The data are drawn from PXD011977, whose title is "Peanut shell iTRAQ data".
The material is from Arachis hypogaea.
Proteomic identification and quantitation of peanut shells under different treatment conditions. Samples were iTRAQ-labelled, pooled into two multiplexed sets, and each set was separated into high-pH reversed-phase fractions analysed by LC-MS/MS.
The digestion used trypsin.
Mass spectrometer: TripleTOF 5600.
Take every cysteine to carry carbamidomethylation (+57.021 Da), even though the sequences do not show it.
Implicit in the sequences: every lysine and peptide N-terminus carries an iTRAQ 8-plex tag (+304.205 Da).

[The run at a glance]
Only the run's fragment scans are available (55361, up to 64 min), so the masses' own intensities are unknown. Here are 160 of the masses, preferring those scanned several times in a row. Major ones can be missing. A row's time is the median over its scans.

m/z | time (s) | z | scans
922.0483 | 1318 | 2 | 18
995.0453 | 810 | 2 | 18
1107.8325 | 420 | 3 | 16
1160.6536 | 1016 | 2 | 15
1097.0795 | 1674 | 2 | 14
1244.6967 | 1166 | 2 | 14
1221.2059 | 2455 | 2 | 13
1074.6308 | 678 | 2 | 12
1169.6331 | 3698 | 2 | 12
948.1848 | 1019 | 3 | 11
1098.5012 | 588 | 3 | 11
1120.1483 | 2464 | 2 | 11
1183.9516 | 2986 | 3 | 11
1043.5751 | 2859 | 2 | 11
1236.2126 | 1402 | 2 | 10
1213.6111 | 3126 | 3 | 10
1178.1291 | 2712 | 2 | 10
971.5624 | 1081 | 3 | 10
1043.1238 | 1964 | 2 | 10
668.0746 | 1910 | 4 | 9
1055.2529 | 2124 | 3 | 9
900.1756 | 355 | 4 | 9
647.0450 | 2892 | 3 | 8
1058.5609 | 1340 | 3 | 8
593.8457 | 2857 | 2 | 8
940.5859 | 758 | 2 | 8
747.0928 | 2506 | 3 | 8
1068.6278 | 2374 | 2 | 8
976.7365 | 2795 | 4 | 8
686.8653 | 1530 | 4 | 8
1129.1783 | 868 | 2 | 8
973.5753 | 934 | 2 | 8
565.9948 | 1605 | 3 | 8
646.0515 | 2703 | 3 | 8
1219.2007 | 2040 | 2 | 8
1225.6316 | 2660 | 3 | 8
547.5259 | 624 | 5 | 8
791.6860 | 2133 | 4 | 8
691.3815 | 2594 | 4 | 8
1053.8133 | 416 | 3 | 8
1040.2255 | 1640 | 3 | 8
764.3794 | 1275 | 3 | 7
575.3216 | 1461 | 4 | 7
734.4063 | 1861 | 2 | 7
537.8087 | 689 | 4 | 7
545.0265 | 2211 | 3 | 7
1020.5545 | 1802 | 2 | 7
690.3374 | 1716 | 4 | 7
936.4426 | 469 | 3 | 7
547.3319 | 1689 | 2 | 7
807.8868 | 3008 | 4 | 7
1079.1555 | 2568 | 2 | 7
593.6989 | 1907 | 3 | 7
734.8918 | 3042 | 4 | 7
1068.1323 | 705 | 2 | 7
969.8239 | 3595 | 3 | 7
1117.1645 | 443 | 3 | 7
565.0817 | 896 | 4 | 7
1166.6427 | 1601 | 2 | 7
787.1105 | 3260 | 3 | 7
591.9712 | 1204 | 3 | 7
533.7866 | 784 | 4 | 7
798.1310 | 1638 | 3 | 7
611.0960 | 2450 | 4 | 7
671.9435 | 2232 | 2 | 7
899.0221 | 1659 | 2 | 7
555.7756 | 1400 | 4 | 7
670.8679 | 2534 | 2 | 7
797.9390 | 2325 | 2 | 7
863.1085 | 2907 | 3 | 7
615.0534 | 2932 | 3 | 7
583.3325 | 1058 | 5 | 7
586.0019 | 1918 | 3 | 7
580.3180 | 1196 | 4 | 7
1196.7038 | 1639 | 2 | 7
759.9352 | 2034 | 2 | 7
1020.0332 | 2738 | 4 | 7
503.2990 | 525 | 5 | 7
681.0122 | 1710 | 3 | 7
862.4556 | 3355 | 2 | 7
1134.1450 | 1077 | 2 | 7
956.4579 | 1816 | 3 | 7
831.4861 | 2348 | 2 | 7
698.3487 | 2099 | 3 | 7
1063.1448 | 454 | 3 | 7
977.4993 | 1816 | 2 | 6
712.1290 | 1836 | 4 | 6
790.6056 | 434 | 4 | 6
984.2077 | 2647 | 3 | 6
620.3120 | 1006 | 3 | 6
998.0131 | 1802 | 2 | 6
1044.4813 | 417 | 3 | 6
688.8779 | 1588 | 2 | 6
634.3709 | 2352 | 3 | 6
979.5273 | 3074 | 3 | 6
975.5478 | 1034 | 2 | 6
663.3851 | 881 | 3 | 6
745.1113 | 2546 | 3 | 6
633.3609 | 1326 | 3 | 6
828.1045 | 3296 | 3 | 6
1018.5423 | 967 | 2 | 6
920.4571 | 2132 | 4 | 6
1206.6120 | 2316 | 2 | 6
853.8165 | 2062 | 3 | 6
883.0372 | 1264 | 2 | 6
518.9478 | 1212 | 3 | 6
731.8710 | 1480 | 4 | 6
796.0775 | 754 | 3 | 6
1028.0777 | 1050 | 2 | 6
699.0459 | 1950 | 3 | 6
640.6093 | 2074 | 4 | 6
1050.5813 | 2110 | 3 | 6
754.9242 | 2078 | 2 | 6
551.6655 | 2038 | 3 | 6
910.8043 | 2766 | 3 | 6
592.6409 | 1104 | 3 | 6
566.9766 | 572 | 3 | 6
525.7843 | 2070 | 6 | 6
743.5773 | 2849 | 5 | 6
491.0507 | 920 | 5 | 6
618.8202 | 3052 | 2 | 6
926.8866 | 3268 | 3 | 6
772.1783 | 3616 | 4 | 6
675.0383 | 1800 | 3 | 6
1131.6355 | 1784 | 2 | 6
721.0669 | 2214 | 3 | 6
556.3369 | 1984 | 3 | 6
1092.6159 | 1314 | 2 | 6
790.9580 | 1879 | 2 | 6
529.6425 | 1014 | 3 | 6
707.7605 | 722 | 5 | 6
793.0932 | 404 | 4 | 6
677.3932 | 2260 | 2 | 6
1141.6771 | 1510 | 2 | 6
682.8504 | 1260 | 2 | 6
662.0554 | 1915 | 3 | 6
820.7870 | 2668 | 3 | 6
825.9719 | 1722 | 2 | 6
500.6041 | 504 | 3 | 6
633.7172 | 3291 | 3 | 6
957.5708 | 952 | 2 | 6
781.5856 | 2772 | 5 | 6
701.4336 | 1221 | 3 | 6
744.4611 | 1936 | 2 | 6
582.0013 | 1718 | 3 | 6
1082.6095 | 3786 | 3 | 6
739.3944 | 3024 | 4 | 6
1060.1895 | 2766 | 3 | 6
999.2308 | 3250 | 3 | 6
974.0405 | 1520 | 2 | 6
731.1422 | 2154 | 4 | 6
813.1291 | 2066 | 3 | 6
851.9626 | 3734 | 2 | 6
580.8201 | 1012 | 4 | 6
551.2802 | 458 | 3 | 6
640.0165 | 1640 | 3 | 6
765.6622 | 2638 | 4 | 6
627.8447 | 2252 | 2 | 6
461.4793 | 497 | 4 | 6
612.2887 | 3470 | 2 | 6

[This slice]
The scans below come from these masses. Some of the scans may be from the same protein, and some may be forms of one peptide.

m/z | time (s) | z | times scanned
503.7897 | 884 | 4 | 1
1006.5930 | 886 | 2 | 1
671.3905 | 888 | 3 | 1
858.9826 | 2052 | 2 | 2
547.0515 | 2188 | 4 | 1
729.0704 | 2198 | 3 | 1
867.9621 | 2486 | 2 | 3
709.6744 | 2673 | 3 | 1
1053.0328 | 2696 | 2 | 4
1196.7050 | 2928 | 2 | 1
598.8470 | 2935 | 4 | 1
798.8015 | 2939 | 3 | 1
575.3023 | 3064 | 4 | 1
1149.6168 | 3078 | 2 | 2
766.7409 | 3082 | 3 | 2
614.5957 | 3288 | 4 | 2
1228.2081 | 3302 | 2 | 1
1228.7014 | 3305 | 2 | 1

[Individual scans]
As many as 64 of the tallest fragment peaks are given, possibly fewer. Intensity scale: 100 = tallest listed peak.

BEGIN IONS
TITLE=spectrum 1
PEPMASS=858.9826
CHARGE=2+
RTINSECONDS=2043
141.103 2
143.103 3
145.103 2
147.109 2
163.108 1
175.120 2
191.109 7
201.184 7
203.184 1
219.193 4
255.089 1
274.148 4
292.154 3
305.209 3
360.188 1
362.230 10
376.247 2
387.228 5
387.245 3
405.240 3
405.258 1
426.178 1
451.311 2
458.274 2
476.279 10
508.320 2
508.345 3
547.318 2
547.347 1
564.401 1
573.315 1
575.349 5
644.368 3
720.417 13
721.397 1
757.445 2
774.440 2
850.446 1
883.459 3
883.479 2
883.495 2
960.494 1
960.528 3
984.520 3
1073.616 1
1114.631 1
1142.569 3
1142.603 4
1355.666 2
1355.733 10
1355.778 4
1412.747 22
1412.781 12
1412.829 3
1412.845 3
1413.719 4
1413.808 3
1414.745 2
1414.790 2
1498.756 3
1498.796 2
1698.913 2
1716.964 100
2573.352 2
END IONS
Top hit: GPGGALWNIGLTTR - 90%
Source protein: TF-B3 domain-containing protein (Ahy_B06g086045, A0A444YWI2)
Identified fragments: 175.120 [y1] | 547.318 [y5] | 774.440 [y7] | 960.528 [y8] | 1073.616 [y9] | 1355.733 [y13] | 362.230 [b1] | 644.368 [b5] | 757.445 [b6] | 360.188 [y3-17] | 1716.964 [parent] | 305.209 [intact tag]

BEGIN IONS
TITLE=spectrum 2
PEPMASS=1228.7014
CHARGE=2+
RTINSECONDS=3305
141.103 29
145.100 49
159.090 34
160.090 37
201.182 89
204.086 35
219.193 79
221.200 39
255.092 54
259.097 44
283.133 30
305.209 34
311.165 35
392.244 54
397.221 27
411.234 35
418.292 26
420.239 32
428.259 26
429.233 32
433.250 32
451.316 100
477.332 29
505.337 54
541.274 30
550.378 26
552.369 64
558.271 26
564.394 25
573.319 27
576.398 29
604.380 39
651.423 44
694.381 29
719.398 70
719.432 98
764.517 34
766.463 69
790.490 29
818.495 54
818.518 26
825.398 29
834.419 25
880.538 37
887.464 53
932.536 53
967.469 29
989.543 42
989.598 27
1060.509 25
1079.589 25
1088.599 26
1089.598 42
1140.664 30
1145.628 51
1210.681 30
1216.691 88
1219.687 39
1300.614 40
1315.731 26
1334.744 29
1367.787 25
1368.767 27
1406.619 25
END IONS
Top hit: SLVDVGGGVGAVMNMIVTK selected as M+1 - 95%
Source protein: caffeate O-methyltransferase (Ahy_A10g048910, A0A445B683)
Identified fragments: 451.316 [y1] | 552.369 [y2] | 651.423 [y3] | 764.517 [y4] | 1140.664 [y7] | 1367.787 [y10] | 392.244 [b1] | 505.337 [b2] | 719.432 [b4] | 818.495 [b5] | 932.536 [b7] | 989.543 [b8] | 1145.628 [b10] | 1216.691 [b11] | 1315.731 [b12] | 477.332 [a2] | 576.398 [a3] | 1219.687 [parent-17^2]

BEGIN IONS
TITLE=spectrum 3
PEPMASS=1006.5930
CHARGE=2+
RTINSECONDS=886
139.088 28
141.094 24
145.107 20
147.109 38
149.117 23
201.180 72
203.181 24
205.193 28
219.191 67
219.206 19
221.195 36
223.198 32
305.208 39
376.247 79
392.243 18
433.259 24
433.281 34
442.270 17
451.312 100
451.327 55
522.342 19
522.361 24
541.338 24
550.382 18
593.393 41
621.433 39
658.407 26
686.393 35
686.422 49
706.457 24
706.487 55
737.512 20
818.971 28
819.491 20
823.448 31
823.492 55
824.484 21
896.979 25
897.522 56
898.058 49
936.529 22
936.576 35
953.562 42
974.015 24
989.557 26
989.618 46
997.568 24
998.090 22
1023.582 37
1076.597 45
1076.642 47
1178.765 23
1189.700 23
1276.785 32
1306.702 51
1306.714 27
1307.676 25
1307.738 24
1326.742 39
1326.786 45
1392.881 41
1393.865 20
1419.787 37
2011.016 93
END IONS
Top hit: AGPGVHLSPADIAAK - 99%
Source protein: caffeate O-methyltransferase (Ahy_A10g048910, A0A445B683)
Identified fragments: 451.312 [y1] | 522.361 [y2] | 593.393 [y3] | 706.487 [y4] | 1076.642 [y8] | 1189.700 [y9] | 1326.786 [y10] | 818.971 [y14^2] | 376.247 [b1] | 686.422 [b5] | 1023.582 [b8] | 1306.702 [b11] | 1419.787 [b12] | 997.568 [parent-18^2] | 998.090 [parent-17^2]

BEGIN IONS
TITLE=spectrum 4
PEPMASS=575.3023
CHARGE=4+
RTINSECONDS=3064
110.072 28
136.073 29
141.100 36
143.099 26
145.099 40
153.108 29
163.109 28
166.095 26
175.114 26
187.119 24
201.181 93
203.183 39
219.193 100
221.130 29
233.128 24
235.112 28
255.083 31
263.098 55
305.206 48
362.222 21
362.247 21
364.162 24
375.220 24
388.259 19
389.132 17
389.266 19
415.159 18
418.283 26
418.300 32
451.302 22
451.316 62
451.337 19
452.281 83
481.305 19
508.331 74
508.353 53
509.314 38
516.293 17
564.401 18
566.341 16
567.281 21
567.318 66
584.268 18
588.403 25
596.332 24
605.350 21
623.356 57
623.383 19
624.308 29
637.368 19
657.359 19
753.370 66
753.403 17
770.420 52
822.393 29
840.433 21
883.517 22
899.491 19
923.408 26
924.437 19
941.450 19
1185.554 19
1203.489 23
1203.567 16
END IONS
Top hit: FN[Deamidated]GESTFDVLIFDGK - 95%
Source protein: TF-B3 domain-containing protein (Ahy_B06g086045, A0A444YWI2)
Identified fragments: 451.316 [y1] | 508.331 [y2] | 623.356 [y3] | 770.420 [y4] | 883.517 [y5] | 452.281 [b1] | 567.318 [b2] | 753.370 [b4] | 941.450 [b6] | 1203.567 [b8] | 605.350 [y3-18] | 753.403 [y4-17] | 822.393 [b5-18] | 924.437 [b6-17] | 1185.554 [b8-18] | 596.332 [a3] | 389.132 [internal-N[Deamidated]GES]

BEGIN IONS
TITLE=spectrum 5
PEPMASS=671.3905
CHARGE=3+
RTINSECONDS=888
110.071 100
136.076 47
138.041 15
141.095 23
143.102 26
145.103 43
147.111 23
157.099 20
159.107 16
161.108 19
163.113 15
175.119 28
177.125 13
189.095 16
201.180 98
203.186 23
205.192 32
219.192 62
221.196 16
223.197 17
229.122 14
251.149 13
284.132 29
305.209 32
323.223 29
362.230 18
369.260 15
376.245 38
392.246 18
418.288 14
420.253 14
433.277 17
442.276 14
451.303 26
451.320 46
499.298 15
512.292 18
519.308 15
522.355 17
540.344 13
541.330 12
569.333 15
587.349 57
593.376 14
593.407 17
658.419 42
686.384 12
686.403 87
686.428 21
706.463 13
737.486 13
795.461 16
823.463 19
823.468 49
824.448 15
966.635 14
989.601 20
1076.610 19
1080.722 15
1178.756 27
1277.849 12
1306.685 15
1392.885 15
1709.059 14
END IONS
The same neutral mass as scan 3, in a different charge state and at about the same time. Shared peaks include that scan's b1, b11, y1 and y2.
Top hit: AGPGVHLSPADIAAK - 99%
Source protein: caffeate O-methyltransferase (Ahy_A10g048910, A0A445B683)
Identified fragments: 451.320 [y1] | 522.355 [y2] | 593.376 [y3] | 706.463 [y4] | 989.601 [y7] | 1076.610 [y8] | 376.245 [b1] | 433.277 [b2] | 587.349 [b4] | 686.403 [b5] | 823.468 [b6] | 512.292 [b8^2] | 1306.685 [b11] | 569.333 [b4-18] | 110.071 [immonium H] | 305.209 [intact tag]

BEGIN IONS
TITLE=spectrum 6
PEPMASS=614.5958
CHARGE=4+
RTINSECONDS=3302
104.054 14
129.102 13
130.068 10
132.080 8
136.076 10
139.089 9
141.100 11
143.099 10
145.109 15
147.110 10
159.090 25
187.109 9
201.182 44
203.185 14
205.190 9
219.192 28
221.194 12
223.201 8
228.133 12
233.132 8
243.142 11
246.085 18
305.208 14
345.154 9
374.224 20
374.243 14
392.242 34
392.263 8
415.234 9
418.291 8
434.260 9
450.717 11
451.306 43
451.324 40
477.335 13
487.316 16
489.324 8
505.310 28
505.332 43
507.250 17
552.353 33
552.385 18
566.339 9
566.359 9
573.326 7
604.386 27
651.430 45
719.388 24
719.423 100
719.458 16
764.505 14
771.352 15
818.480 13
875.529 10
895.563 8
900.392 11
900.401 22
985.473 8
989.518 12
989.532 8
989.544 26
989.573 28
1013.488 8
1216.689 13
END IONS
Top hit: SLVDVGGGVGAVMNMIVTK - 99%
Source protein: caffeate O-methyltransferase (Ahy_A10g048910, A0A445B683)
Identified fragments: 451.324 [y1] | 651.430 [y3] | 764.505 [y4] | 895.563 [y5] | 505.310 [y6^2] | 392.242 [b1] | 505.332 [b2] | 604.386 [b3] | 719.423 [b4] | 818.480 [b5] | 875.529 [b6] | 989.544 [b8] | 1216.689 [b11] | 374.243 [y4-17^2] | 487.316 [b2-18] | 477.335 [a2] | 228.133 [internal-VGA] | 104.054 [immonium M]

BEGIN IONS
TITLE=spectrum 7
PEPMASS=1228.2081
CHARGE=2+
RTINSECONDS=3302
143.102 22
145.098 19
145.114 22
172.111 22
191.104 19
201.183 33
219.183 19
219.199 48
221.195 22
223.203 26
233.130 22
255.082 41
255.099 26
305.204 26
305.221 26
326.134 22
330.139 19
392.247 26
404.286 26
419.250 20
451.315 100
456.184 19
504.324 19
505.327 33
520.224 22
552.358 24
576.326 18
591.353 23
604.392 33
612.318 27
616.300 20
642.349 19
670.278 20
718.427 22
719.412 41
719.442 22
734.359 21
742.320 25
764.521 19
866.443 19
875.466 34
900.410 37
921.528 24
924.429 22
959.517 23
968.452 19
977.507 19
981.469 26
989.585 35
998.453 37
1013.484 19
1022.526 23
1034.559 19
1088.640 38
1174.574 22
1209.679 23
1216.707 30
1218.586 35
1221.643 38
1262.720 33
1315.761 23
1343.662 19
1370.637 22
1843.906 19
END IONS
Same neutral mass as scan 6, in a different charge state and at about the same time. The peaks in common include scan 6's b1, b2, b3, b4, b11, y1 and y4.
Top hit: SLVDVGGGVGAVMNMIVTK - 99%
Source protein: caffeate O-methyltransferase (Ahy_A10g048910, A0A445B683)
Identified fragments: 451.315 [y1] | 552.358 [y2] | 764.521 [y4] | 392.247 [b1] | 505.327 [b2] | 604.392 [b3] | 719.412 [b4] | 1088.640 [b9] | 1216.707 [b11] | 1315.761 [b12]

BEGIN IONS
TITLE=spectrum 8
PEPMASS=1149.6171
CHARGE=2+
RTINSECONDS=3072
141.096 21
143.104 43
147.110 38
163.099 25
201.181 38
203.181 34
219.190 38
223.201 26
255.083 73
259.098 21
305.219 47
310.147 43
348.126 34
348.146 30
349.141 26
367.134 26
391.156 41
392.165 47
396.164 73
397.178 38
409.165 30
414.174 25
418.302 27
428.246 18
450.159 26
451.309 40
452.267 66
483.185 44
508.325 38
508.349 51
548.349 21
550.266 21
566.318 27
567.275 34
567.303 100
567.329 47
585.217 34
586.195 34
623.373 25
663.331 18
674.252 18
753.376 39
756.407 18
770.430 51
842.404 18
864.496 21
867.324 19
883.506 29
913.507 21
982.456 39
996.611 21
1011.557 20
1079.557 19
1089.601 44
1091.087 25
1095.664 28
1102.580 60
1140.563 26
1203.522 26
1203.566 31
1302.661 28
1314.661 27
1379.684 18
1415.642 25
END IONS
Same neutral mass as scan 4, in a different charge state and at about the same time. Shared peaks include that scan's b4, b8, y1, y4 and y5.
Top hit: FN[Deamidated]GESTFDVLIFDGK - 95%
Source protein: TF-B3 domain-containing protein (Ahy_B06g086045, A0A444YWI2)
Identified fragments: 451.309 [y1] | 508.349 [y2] | 623.373 [y3] | 770.430 [y4] | 883.506 [y5] | 996.611 [y6] | 1095.664 [y7] | 548.349 [y7^2] | 567.303 [b2] | 753.376 [b4] | 1203.566 [b8]

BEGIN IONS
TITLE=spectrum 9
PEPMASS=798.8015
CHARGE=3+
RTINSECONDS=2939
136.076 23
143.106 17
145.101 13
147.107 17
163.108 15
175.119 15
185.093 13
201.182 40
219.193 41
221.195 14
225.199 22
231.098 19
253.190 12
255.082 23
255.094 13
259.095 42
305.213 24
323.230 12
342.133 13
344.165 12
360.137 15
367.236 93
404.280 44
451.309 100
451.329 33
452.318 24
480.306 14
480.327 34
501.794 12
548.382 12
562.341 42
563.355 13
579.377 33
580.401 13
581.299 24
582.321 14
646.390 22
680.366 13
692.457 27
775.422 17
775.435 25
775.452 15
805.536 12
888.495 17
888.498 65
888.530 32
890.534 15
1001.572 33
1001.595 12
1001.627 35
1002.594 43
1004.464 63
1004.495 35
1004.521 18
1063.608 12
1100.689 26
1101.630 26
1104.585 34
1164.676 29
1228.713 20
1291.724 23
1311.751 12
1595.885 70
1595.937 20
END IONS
Top hit: VNQELLVQTEELLQK selected as M+2 - 99%
Source protein: BRO1 domain-containing protein (Ahy_A09g042126, A0A445BEV0)
Identified fragments: 579.377 [y2] | 692.457 [y3] | 805.536 [y4] | 1164.676 [y7] | 404.280 [b1] | 646.390 [b3] | 775.422 [b4] | 888.498 [b5] | 1001.595 [b6] | 1228.713 [b8] | 562.341 [y2-17] | 1311.751 [b9-18] | 305.213 [intact tag] | 1002.594 [b6 iso1]

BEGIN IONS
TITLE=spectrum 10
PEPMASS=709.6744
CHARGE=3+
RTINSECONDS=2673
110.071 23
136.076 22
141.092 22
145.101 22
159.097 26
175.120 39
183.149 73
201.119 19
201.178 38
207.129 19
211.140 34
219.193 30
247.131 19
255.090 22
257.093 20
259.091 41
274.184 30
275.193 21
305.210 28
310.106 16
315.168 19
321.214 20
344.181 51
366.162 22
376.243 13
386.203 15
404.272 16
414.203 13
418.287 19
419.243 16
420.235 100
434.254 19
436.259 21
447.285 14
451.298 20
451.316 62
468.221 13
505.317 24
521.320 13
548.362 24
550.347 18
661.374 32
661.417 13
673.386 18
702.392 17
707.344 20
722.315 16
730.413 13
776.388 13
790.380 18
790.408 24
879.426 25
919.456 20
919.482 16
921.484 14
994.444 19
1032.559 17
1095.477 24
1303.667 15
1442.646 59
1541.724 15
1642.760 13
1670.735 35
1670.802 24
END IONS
Top hit: DLQEEITDGDVEIPLD + a sodium ion in place of a proton (+21.982 Da) (site open) - 90%
Source protein: 60S ribosomal protein L12 (Ahy_A08g039308, A0A445BVX4)
Identified fragments: 247.131 [y2] | 344.181 [y3] | 994.444 [y9] | 1095.477 [y10] | 420.235 [b1] | 661.374 [b3] | 919.456 [b5] | 1032.559 [b6] | 1442.646 [b10] | 1541.724 [b11] | 1670.735 [b12] | 1642.760 [a12] | 305.210 [intact tag]

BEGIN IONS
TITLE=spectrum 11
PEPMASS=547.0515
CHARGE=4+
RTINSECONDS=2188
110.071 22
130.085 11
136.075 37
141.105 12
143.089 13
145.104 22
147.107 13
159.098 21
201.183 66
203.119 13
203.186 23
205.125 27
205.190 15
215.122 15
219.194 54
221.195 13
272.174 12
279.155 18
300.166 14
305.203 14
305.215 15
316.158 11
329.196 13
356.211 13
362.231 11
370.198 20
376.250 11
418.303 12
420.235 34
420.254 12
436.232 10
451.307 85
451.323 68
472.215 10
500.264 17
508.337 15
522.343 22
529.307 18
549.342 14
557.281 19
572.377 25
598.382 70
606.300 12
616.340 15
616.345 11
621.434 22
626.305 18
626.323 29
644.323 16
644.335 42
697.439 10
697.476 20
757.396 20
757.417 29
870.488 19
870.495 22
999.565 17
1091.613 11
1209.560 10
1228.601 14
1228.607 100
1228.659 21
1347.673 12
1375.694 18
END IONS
Top hit: DHSLIENDFLVFK - 99%
Source protein: TF-B3 domain-containing protein (Ahy_B06g086045, A0A444YWI2)
Identified fragments: 451.323 [y1] | 598.382 [y2] | 420.235 [b1] | 279.155 [b2^2] | 644.335 [b3] | 757.417 [b4] | 870.495 [b5] | 1228.607 [b8] | 1375.694 [b9] | 626.323 [b3-18] | 370.198 [b4-18^2] | 606.300 [b8-17^2] | 529.307 [a2] | 616.340 [a3] | 110.071 [immonium H] | 305.215 [intact tag]

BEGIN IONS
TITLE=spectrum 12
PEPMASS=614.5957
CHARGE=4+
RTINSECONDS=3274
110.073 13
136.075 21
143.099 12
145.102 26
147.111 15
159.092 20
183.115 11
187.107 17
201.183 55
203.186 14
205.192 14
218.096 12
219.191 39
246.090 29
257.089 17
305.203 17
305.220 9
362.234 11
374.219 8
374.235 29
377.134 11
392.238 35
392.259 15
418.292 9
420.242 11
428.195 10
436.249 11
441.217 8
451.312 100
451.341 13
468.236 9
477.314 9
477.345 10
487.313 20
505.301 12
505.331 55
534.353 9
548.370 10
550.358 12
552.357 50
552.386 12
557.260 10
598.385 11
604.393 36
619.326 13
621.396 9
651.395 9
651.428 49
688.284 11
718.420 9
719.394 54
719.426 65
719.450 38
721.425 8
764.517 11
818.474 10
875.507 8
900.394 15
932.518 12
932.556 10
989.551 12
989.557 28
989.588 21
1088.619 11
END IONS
The same precursor as scan 6 and at about the same time. The peaks in common include scan 6's b3, b4, b5, b8, y1, y3, y4 and y6^2.
Top hit: SLVDVGGGVGAVMNMIVTK - 99%
Source protein: caffeate O-methyltransferase (Ahy_A10g048910, A0A445B683)
Identified fragments: 451.312 [y1] | 552.357 [y2] | 651.428 [y3] | 764.517 [y4] | 505.301 [y6^2] | 392.238 [b1] | 505.331 [b2] | 604.393 [b3] | 719.426 [b4] | 818.474 [b5] | 875.507 [b6] | 932.518 [b7] | 989.557 [b8] | 1088.619 [b9] | 534.353 [y2-18] | 487.313 [b2-18]

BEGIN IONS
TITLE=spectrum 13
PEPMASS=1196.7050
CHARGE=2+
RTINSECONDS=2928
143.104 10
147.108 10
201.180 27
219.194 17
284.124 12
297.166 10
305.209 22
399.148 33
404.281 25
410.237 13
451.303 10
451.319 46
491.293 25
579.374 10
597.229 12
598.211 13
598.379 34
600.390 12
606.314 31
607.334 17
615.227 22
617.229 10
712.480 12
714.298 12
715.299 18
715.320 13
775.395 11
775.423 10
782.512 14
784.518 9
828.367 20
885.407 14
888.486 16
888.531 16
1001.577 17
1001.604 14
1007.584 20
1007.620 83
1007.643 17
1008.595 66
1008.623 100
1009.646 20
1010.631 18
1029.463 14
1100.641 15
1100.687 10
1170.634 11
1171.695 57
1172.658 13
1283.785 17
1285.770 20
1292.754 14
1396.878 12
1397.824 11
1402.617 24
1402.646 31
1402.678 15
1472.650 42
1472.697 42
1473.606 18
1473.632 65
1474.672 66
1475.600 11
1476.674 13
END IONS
Top hit: VNQELLVQTEELLQK - 90%
Source protein: BRO1 domain-containing protein (Ahy_A09g042126, A0A445BEV0)
Identified fragments: 451.319 [y1] | 579.374 [y2] | 1292.754 [y8] | 404.281 [b1] | 775.423 [b4] | 1001.604 [b6] | 1100.641 [b7]

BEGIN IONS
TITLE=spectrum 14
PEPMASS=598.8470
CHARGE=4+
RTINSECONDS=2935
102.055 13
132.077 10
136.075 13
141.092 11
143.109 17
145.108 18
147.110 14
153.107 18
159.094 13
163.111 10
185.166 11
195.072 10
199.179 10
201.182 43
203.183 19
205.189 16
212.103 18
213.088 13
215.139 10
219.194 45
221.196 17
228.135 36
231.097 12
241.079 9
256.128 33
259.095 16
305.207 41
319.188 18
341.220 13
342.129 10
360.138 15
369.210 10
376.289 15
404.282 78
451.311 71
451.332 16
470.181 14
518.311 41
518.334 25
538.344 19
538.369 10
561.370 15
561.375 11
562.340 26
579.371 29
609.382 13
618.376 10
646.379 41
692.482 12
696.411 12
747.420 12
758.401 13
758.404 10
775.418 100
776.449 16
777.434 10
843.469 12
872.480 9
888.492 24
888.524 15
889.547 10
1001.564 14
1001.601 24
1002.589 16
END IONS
Same neutral mass as scan 13, in a different charge state and at about the same time. The peaks in common include that scan's b1, b4, b6, y1 and y2.
Top hit: VNQELLVQTEELLQK - 99%
Source protein: BRO1 domain-containing protein (Ahy_A09g042126, A0A445BEV0)
Identified fragments: 451.311 [y1] | 579.371 [y2] | 696.411 [y9^2] | 404.282 [b1] | 518.334 [b2] | 646.379 [b3] | 775.418 [b4] | 888.524 [b5] | 1001.601 [b6] | 561.370 [y2-18] | 562.340 [y2-17] | 758.401 [b4-17] | 376.289 [a1] | 618.376 [a3] | 341.220 [internal-LVQ] | 342.129 [internal-TEE-18] | 360.138 [internal-TEE] | 102.055 [immonium E]

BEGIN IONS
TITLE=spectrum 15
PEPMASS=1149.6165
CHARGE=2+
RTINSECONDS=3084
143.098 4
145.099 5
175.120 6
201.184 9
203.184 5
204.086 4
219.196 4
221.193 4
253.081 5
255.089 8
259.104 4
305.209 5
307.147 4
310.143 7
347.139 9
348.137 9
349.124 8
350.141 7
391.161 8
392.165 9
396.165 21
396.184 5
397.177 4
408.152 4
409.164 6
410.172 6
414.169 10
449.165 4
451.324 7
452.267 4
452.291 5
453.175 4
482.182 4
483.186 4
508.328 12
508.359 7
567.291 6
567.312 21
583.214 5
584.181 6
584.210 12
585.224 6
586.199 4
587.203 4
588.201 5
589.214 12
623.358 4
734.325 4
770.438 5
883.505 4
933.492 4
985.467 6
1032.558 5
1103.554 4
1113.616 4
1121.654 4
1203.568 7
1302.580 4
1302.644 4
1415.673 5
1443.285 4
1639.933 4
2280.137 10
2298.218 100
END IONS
The same precursor as scan 8 and at about the same time. The peaks in common include scan 8's b2, b8, y3, y4 and y5.
Top hit: FN[Deamidated]GESTFDVLIFDGK - 55% or anything else - 45%
Source protein: TF-B3 domain-containing protein (Ahy_B06g086045, A0A444YWI2), if the peptide is right
Identified fragments: 451.324 [y1] | 623.358 [y3] | 770.438 [y4] | 883.505 [y5] | 567.312 [b2] | 1203.568 [b8] | 1415.673 [b10] | 2298.218 [parent]

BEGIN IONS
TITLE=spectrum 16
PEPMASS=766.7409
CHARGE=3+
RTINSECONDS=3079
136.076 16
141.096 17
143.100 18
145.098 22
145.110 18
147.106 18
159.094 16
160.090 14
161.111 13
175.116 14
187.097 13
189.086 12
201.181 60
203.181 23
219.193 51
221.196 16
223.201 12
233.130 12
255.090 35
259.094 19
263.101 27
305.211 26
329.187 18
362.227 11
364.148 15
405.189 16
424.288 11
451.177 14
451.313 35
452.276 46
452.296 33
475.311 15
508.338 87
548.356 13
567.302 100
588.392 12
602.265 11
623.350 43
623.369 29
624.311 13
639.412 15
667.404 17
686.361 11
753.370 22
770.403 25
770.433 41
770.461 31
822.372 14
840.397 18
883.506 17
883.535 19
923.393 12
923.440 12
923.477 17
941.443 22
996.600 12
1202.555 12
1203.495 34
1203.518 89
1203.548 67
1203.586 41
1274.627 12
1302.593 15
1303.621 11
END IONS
The same neutral mass as scan 8, at another charge and at about the same time. Shared peaks include that scan's b4, b8, y1, y2, y3, y4, y5 and y6.
Top hit: FN[Deamidated]GESTFDVLIFDGK - 99%
Source protein: TF-B3 domain-containing protein (Ahy_B06g086045, A0A444YWI2)
Identified fragments: 451.313 [y1] | 508.338 [y2] | 623.369 [y3] | 770.433 [y4] | 883.506 [y5] | 996.600 [y6] | 452.276 [b1] | 567.302 [b2] | 753.370 [b4] | 840.397 [b5] | 941.443 [b6] | 1203.548 [b8] | 1302.593 [b9] | 822.372 [b5-18] | 923.440 [b6-18] | 424.288 [a1] | 364.148 [internal-TFD] | 451.177 [internal-STFD] | 305.211 [intact tag]

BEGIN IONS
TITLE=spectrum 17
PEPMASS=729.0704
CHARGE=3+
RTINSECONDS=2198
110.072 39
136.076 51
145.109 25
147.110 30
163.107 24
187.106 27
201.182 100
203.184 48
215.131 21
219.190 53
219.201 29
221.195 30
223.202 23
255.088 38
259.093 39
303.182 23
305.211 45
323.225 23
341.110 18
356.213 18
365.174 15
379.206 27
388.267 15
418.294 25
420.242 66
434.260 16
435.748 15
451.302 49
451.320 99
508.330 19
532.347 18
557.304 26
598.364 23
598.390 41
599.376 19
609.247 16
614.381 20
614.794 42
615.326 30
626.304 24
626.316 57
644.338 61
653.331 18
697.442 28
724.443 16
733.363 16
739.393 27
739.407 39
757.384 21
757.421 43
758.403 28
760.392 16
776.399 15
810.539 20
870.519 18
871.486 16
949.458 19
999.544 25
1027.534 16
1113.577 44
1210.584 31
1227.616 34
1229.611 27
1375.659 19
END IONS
The same neutral mass as scan 11, at another charge and at about the same time. Recurring here: scan 11's b1, b3, b4, y1 and y2.
Top hit: DHSLIENDFLVFK - 99%
Source protein: TF-B3 domain-containing protein (Ahy_B06g086045, A0A444YWI2)
Identified fragments: 451.320 [y1] | 598.390 [y2] | 697.442 [y3] | 810.539 [y4] | 420.242 [b1] | 557.304 [b2] | 644.338 [b3] | 757.421 [b4] | 379.206 [b4^2] | 435.748 [b5^2] | 999.544 [b6] | 1113.577 [b7] | 1375.659 [b9] | 626.316 [b3-18] | 739.407 [b4-18] | 1210.584 [b8-18] | 110.072 [immonium H] | 305.211 [intact tag]

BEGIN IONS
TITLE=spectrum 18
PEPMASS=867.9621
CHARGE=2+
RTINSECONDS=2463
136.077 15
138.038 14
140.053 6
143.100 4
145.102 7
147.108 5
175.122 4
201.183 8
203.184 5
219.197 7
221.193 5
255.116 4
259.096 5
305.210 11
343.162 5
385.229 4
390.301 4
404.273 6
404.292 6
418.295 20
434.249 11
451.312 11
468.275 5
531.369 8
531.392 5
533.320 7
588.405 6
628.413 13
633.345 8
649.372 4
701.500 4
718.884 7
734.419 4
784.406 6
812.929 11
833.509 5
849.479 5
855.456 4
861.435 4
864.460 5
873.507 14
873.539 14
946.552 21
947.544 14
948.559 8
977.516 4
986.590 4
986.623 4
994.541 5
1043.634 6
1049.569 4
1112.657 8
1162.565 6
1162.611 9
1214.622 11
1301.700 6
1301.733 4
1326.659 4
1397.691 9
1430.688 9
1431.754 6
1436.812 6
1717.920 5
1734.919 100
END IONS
Top hit: EAQLDMDLLNLR - 35% or anything else - 65%
Source protein: Sialate O-acetylesterase domain-containing protein (Ahy_A07g033085, A0A445C8A5), if the peptide is right
Identified fragments: 175.122 [y1] | 628.413 [y5] | 1301.700 [y11] | 434.249 [b1] | 633.345 [b3] | 1430.688 [b10-17] | 305.210 [intact tag]

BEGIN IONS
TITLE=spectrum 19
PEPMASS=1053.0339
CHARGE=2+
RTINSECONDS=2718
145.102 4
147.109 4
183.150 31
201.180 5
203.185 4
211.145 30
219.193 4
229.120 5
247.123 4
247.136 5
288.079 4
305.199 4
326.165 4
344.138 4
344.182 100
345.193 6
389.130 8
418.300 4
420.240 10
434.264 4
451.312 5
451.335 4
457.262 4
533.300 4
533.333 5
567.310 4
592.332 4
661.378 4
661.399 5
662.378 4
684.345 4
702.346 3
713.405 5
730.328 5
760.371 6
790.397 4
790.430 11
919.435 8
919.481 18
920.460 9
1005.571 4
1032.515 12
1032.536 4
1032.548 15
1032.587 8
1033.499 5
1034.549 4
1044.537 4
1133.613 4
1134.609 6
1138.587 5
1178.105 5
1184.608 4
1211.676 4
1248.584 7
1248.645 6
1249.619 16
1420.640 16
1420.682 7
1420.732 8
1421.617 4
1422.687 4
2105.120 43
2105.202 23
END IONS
Against scan 10, this peptide measures about 21.95 Da lighter. Shared peaks include scan 10's b1, b3, b6 and y3. Shifted by that mass: scan 10's b10 to 1420.682.
Top hit: DLQEEITDGDVEIPLD - 99%
Source protein: 60S ribosomal protein L12 (Ahy_A08g039308, A0A445BVX4)
Identified fragments: 344.182 [y3] | 457.262 [y4] | 420.240 [b1] | 533.333 [b2] | 661.378 [b3] | 790.430 [b4] | 919.481 [b5] | 1032.548 [b6] | 1133.613 [b7] | 1248.645 [b8] | 1420.682 [b10] | 229.120 [y2-18] | 326.165 [y3-18] | 1044.537 [parent-17^2] | 389.130 [internal-TDGD]

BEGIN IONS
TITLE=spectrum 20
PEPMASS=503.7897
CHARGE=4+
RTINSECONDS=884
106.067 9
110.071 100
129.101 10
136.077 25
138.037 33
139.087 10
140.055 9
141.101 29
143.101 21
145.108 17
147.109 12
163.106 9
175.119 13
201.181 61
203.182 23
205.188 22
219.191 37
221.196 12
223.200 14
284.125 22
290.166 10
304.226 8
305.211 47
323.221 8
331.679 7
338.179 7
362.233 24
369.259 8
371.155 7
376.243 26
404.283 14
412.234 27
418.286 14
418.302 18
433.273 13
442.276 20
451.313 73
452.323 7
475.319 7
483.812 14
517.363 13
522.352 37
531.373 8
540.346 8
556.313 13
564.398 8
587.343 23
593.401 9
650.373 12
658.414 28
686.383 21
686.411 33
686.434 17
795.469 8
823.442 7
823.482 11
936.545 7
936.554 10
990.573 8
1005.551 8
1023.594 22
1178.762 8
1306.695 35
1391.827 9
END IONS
Same neutral mass as scan 5, in a different charge state and at about the same time. The peaks in common include that scan's b1, b2, b4, b5, b6, b11, y1 and y2.
Top hit: AGPGVHLSPADIAAK - 99%
Source protein: caffeate O-methyltransferase (Ahy_A10g048910, A0A445B683)
Identified fragments: 451.313 [y1] | 522.352 [y2] | 593.401 [y3] | 376.243 [b1] | 433.273 [b2] | 587.343 [b4] | 686.411 [b5] | 823.482 [b6] | 412.234 [b6^2] | 936.554 [b7] | 1023.594 [b8] | 1306.695 [b11] | 658.414 [a5] | 795.469 [a6] | 284.125 [internal-PAD] | 338.179 [internal-HLS] | 371.155 [internal-SPAD] | 110.071 [immonium H] | 305.211 [intact tag]

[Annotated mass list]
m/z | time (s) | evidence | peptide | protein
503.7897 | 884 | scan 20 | AGPGVHLSPADIAAK | caffeate O-methyltransferase (A0A445B683)
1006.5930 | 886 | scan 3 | AGPGVHLSPADIAAK | caffeate O-methyltransferase (A0A445B683)
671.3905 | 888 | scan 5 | AGPGVHLSPADIAAK | caffeate O-methyltransferase (A0A445B683)
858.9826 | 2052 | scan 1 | GPGGALWNIGLTTR | TF-B3 domain-containing protein (A0A444YWI2)
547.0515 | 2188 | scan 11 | DHSLIENDFLVFK | TF-B3 domain-containing protein (A0A444YWI2)
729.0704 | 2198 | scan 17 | DHSLIENDFLVFK | TF-B3 domain-containing protein (A0A444YWI2)
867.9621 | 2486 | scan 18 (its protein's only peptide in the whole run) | EAQLDMDLLNLR (only a guess) | Sialate O-acetylesterase domain-containing protein (A0A445C8A5), if the peptide is right (rests on one peptide)
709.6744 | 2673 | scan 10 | DLQEEITDGDVEIPLD + a sodium ion in place of a proton (+21.982 Da) (site open) | 60S ribosomal protein L12 (A0A445BVX4)
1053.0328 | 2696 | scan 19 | DLQEEITDGDVEIPLD | 60S ribosomal protein L12 (A0A445BVX4)
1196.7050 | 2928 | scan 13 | VNQELLVQTEELLQK | BRO1 domain-containing protein (A0A445BEV0)
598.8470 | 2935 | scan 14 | VNQELLVQTEELLQK | BRO1 domain-containing protein (A0A445BEV0)
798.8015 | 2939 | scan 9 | VNQELLVQTEELLQK selected as M+2 | BRO1 domain-containing protein (A0A445BEV0)
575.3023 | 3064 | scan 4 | FN[Deamidated]GESTFDVLIFDGK | TF-B3 domain-containing protein (A0A444YWI2)
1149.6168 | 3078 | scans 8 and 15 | FN[Deamidated]GESTFDVLIFDGK | TF-B3 domain-containing protein (A0A444YWI2)
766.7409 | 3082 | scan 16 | FN[Deamidated]GESTFDVLIFDGK | TF-B3 domain-containing protein (A0A444YWI2)
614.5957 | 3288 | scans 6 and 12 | SLVDVGGGVGAVMNMIVTK | caffeate O-methyltransferase (A0A445B683)
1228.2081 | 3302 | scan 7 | SLVDVGGGVGAVMNMIVTK | caffeate O-methyltransferase (A0A445B683)
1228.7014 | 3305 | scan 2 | SLVDVGGGVGAVMNMIVTK selected as M+1 | caffeate O-methyltransferase (A0A445B683)

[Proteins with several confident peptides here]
- Scans 1, 4, 8, 11, 16 and 17: 3 peptides of TF-B3 domain-containing protein (Ahy_B06g086045, A0A444YWI2). These scans cover residues 61-74 and 90-117 of its 440 residues. Scan 15 may belong here too.
- Scans 2, 3, 5, 6, 7, 12 and 20: 2 peptides of caffeate O-methyltransferase (Ahy_A10g048910, A0A445B683). These scans cover residues 51-65 and 203-221 of its 365 residues.